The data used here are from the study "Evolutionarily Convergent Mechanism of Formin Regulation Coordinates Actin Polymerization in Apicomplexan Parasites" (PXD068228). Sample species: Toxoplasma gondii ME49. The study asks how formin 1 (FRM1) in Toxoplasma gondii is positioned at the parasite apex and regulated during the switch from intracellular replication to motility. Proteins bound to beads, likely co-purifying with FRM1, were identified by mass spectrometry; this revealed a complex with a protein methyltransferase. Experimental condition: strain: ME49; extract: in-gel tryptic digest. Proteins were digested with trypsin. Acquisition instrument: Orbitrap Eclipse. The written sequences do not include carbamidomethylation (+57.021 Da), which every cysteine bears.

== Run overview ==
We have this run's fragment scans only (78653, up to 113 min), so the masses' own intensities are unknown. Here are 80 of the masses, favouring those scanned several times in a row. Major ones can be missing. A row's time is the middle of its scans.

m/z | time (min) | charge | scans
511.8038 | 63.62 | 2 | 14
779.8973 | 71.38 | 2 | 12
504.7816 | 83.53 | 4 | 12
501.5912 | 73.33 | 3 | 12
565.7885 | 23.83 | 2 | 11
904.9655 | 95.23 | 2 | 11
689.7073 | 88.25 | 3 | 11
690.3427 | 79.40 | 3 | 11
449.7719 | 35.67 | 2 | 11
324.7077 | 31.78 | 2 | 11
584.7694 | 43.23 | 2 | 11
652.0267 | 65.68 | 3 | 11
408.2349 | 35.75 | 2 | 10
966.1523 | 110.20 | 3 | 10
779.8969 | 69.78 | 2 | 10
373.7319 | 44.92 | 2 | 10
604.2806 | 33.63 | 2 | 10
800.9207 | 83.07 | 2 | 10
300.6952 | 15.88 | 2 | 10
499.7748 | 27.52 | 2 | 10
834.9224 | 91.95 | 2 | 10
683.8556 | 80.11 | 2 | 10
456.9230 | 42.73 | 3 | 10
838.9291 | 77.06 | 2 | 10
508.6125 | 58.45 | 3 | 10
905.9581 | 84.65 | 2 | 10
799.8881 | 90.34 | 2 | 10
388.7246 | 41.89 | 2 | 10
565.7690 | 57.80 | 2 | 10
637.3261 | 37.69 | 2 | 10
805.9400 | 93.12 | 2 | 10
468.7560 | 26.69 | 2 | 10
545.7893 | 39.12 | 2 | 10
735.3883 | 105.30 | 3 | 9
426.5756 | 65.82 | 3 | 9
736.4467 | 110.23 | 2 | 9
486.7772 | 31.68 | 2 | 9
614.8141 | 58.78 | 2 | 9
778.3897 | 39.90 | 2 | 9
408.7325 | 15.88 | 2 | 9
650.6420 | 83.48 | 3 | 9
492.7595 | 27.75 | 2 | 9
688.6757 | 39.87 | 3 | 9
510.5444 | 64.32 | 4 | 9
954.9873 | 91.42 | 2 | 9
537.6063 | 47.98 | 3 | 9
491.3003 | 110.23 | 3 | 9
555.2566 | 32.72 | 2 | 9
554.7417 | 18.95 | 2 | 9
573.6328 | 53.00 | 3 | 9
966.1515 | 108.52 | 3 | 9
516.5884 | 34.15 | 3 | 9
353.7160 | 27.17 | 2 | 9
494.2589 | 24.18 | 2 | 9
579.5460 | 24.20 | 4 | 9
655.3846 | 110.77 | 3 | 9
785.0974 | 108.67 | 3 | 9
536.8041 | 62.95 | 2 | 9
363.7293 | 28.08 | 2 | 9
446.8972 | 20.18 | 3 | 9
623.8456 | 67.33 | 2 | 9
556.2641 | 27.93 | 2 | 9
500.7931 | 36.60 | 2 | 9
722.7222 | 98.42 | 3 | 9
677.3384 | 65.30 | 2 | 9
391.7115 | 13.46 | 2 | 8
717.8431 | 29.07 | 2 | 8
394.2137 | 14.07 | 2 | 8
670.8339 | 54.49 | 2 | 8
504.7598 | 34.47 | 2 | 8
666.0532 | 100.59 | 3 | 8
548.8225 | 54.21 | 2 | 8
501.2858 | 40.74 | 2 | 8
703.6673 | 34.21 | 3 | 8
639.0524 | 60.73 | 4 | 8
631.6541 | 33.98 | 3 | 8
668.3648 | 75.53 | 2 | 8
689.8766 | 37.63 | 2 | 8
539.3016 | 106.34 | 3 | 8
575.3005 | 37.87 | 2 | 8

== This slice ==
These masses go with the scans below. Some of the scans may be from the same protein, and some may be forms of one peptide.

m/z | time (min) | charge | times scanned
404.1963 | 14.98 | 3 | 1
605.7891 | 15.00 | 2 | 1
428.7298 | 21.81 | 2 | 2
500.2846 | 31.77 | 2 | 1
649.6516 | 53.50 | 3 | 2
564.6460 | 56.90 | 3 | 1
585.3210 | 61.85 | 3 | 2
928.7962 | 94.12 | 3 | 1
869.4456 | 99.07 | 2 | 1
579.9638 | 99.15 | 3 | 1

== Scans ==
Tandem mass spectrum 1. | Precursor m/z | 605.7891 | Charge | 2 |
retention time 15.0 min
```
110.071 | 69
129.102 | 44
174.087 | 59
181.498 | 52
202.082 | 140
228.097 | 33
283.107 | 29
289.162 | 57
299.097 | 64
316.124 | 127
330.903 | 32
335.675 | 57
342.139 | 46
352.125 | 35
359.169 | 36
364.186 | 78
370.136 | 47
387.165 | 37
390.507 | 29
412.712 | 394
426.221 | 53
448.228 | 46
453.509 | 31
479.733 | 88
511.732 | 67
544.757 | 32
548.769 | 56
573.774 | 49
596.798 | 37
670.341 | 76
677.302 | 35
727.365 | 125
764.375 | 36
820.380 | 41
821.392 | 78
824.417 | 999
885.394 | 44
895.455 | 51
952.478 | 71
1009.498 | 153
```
ID: NSGGAPGPFHGGR [0.99]
What each peak is: 110.07 Imm-H, 174.09 a2, 202.08 b2, 289.16 y3, 299.10 b4-NH3, 316.12 b4, 335.68 y6^2, 359.17 a5, 364.19 y7^2, 370.14 b5-NH3, 387.17 b5, 412.71 y8^2, 426.22 y4, 448.23 y9^2, 548.77 y12^2, 670.34 y6, 727.37 y7, 824.42 y8, 895.46 y9, 952.48 y10, 1009.50 y11

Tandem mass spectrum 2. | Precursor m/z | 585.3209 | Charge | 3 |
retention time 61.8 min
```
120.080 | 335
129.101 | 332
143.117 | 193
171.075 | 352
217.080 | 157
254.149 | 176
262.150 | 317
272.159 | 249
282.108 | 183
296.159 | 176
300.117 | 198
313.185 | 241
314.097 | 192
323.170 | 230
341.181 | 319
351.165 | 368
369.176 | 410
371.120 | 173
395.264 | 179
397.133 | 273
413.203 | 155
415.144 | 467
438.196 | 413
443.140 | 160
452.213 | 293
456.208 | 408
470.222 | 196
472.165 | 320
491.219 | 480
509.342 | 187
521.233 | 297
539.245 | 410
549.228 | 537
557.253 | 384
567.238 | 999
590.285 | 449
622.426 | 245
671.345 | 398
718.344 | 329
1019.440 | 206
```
ID: KVPIALLDGEQVNDSR [0.90]
What each peak is: 262.15 y2, 351.17 y6-NH3^2, 395.26 internal PIAL, 491.22 y4, 509.34 b5, 590.29 y5, 622.43 b6, 718.34 y6, 1019.44 y9

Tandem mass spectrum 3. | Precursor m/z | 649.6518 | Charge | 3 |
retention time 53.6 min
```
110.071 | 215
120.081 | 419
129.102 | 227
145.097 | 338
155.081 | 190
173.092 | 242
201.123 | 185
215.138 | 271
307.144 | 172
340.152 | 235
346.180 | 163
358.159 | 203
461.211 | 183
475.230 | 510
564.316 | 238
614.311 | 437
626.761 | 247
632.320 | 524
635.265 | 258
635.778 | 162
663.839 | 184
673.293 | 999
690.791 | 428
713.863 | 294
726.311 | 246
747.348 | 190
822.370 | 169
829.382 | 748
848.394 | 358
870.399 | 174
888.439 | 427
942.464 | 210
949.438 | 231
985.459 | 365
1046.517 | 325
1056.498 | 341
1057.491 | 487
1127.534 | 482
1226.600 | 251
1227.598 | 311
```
ID: ATSGGFTVVAAHTDSPCLR [0.99]
What each peak is: 110.07 Imm-H, 120.08 Imm-F, 145.10 a2, 155.08 b2-H2O, 173.09 b2, 614.31 y5-H2O, 632.32 y5, 713.86 y13^2, 747.35 y6, 848.39 y7, 985.46 y8, 1056.50 y9, 1127.53 y10, 1226.60 y11, 1227.60 y11+i
Likely interfering peptide: EIDIGVPDDNGR (2+, m/z 650.31): 358.16 b3, 461.21 y4, 673.29 y6, 829.38 y8, 942.46 y9, 1057.49 y10

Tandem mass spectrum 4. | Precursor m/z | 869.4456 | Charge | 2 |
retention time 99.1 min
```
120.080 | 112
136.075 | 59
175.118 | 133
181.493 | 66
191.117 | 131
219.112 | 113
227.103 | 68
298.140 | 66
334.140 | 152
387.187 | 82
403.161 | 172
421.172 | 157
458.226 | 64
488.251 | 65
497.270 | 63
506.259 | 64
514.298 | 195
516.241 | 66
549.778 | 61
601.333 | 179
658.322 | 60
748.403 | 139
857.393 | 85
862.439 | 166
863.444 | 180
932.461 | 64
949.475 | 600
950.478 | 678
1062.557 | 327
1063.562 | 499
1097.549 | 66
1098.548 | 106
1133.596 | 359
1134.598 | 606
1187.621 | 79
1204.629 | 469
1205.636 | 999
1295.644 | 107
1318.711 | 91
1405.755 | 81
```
ID: AFDSIAALSNFSPLER [0.99]
What each peak is: 120.08 Imm-F, 175.12 y1, 191.12 a2, 219.11 b2, 334.14 b3, 387.19 internal DSIA, 403.16 b4-H2O, 421.17 b4, 497.27 y4-NH3, 514.30 y4, 516.24 b5-H2O, 601.33 y5, 658.32 b7-H2O, 748.40 y6, 862.44 y7, 863.44 y7+i, 949.48 y8, 950.48 y8+i, 1062.56 y9, 1133.60 y10, 1204.63 y11

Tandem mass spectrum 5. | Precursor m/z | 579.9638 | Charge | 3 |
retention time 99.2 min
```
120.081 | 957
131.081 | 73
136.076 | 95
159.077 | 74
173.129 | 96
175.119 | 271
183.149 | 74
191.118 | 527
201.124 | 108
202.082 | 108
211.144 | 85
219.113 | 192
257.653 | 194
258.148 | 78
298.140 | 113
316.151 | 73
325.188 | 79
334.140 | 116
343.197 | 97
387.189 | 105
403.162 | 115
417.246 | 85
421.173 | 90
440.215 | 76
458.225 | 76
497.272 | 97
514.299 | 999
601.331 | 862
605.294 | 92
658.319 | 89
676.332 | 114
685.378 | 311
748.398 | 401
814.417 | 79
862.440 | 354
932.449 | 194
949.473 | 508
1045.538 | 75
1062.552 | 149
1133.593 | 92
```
Same neutral mass as scan 4, in a different charge state and at about the same time. The peaks in common include that scan's y1, y4, y5, y6, y7, y8, y9 and y10.
ID: AFDSIAALSNFSPLER [0.99]
What each peak is: 120.08 Imm-F, 173.13 internal SI-CO, 175.12 y1, 183.15 internal PL-CO, 191.12 a2, 201.12 internal SI, 202.08 internal SN, 211.14 internal PL, 219.11 b2, 257.65 y4^2, 298.14 internal DSI-H2O, 316.15 internal DSI, 334.14 b3, 343.20 internal SIAA, 387.19 internal DSIA, 403.16 b4-H2O, 417.25 y3, 421.17 b4, 497.27 y4-NH3, 514.30 y4, 601.33 y5, 605.29 b6, 658.32 b7-H2O, 676.33 b7, 748.40 y6, 862.44 y7, 932.45 y8-NH3, 949.47 y8, 1045.54 y9-NH3, 1062.55 y9, 1133.59 y10

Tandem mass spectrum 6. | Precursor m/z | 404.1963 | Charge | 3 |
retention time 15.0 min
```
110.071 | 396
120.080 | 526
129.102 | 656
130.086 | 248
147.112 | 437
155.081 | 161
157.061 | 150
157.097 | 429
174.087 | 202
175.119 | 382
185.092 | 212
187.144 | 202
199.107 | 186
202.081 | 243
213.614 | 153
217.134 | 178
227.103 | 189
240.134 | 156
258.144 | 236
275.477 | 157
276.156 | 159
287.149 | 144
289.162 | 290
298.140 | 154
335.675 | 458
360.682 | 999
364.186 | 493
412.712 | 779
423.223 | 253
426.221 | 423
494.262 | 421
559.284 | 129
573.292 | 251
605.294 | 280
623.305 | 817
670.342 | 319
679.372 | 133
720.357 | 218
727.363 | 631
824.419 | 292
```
The same neutral mass as scan 1, in a different charge state and at about the same time. Recurring here: that scan's y3, y4, y6, y6^2, y7, y7^2, y8 and y8^2.
ID: NSGGAPGPFHGGR [0.99]
What each peak is: 110.07 Imm-H, 120.08 Imm-F, 155.08 internal PG, 174.09 a2, 175.12 y1, 202.08 b2, 213.61 y4^2, 287.15 y5^2, 289.16 y3, 335.68 y6^2, 364.19 y7^2, 412.71 y8^2, 426.22 y4, 573.29 y5, 670.34 y6, 727.36 y7, 824.42 y8
Likely interfering peptide: SPEAFEK (2+, m/z 404.20): 147.11 y1, 185.09 b2, 276.16 y2, 423.22 y3, 494.26 y4, 623.31 y5, 720.36 y6

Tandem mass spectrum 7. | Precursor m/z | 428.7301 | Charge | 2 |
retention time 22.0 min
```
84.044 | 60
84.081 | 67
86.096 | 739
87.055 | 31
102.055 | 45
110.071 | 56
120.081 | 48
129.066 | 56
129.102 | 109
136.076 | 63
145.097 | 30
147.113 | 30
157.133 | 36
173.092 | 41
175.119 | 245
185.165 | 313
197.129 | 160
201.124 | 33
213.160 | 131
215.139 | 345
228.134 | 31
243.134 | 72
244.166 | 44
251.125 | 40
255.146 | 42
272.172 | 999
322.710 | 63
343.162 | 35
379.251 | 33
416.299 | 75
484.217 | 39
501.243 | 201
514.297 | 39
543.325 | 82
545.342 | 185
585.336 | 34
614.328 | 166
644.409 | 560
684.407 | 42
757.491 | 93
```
ID: EILNDPR [0.95]
What each peak is: 84.04 Imm-E-H2O, 86.10 Imm-L/I, 87.06 Imm-N, 102.06 a1, 175.12 y1, 215.14 a2, 228.13 internal LN, 243.13 b2, 251.13 y4^2, 255.15 y2-NH3, 272.17 y2, 343.16 internal LND, 484.22 y4-NH3, 501.24 y4, 614.33 y5

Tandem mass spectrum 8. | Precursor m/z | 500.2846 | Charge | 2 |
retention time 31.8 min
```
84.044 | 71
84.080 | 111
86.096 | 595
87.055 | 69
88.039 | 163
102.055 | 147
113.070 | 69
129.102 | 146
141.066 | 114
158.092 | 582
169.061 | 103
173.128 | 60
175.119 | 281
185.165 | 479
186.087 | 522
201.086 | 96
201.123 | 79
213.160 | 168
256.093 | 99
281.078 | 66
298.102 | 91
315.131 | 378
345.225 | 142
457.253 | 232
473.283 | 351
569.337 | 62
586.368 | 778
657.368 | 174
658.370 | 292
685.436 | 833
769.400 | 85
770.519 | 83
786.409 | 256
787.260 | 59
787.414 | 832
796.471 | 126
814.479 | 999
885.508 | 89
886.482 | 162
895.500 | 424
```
ID: NAEVLQAVR [0.99]
What each peak is: 84.04 Imm-E-H2O, 86.10 Imm-L/I, 87.06 a1, 102.06 Imm-E, 158.09 a2, 169.06 b2-NH3, 175.12 y1, 185.17 internal VL-CO, 186.09 b2, 201.09 internal AE, 213.16 internal VL, 298.10 b3-NH3, 315.13 b3, 345.23 y3, 473.28 y4, 569.34 y5-NH3, 586.37 y5, 685.44 y6, 796.47 y7-H2O, 814.48 y7, 885.51 y8

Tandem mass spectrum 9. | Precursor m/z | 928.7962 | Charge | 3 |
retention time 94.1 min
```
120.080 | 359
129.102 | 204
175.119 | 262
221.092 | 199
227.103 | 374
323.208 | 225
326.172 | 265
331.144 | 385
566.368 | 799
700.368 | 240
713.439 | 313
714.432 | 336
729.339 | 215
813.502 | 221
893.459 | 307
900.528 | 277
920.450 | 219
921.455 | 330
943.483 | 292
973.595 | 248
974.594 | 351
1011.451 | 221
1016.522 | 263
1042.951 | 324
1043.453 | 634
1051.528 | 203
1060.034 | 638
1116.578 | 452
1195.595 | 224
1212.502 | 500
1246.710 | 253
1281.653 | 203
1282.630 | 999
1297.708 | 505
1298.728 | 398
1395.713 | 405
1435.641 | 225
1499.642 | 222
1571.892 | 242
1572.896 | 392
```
ID: YGANFLSFVNETGSPYHSVLAVQQR [0.90]
What each peak is: 120.08 Imm-F, 175.12 y1, 221.09 b2, 714.43 y6, 813.50 y7, 893.46 y16^2, 900.53 y8, 1016.52 y18^2, 1051.53 y19-NH3^2, 1060.03 y19^2, 1116.58 y20^2, 1282.63 y23^2, 1297.71 y11

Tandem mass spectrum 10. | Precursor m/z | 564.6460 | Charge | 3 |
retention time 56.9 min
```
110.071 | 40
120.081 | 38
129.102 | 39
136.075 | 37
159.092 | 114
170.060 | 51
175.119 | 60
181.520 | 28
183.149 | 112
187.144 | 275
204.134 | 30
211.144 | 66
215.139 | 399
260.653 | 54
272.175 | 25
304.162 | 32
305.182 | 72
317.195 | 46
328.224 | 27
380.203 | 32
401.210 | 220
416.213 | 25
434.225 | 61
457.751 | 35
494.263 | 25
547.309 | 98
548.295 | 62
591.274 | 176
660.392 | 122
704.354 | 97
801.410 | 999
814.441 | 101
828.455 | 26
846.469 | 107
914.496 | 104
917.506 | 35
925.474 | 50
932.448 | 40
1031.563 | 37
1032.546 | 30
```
ID: HKNPALNAWLLETGK [0.99]
What each peak is: 110.07 Imm-H, 129.10 y1-H2O, 159.09 Imm-W, 204.13 y2, 305.18 y3, 380.20 b3, 416.21 y4-H2O, 434.23 y4, 547.31 y5, 548.30 b5, 660.39 y6, 828.46 b8-H2O, 846.47 b8, 917.51 y8, 1031.56 y9, 1032.55 b9
Likely interfering peptide: TLIPLSAEER (2+, m/z 564.82): 175.12 y1, 215.14 b2, 304.16 y2, 328.22 b3, 591.27 y5, 704.35 y6, 801.41 y7, 914.50 y8

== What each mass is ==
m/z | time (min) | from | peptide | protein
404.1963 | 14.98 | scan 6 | NSGGAPGPFHGGR | Glutathione S-transferase, N-terminal domain-containing protein (S8EVR1)
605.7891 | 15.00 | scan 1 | NSGGAPGPFHGGR | Glutathione S-transferase, N-terminal domain-containing protein (S8EVR1)
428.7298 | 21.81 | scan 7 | EILNDPR | Glutathione S-transferase, N-terminal domain-containing protein (S8EVR1)
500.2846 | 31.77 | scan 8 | NAEVLQAVR | Glutathione S-transferase, N-terminal domain-containing protein (S8EVR1)
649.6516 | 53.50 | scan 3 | ATSGGFTVVAAHTDSPCLR | aspartyl aminopeptidase (A0A125YW18)
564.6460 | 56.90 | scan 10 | HKNPALNAWLLETGK | Glutathione S-transferase, N-terminal domain-containing protein (S8EVR1)
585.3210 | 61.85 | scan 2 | KVPIALLDGEQVNDSR | Glutathione S-transferase, N-terminal domain-containing protein (S8EVR1)
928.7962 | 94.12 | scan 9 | YGANFLSFVNETGSPYHSVLAVQQR | aspartyl aminopeptidase (A0A125YW18)
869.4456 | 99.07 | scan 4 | AFDSIAALSNFSPLER | Glutathione S-transferase, N-terminal domain-containing protein (S8EVR1)
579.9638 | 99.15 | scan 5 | AFDSIAALSNFSPLER | Glutathione S-transferase, N-terminal domain-containing protein (S8EVR1)

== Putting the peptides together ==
- Scans 1, 2, 4, 5, 6, 7, 8 and 10: 6 peptides of Glutathione S-transferase, N-terminal domain-containing protein (TGME49_249630, S8EVR1). These scans cover residues 236-242, 249-264, 321-336, 380-392 and 410-433 of its 438 residues.
- Scans 3 and 9: 2 peptides of aspartyl aminopeptidase (TGME49_297970, A0A125YW18). These scans cover residues 33-57 and 100-118 of its 508 residues.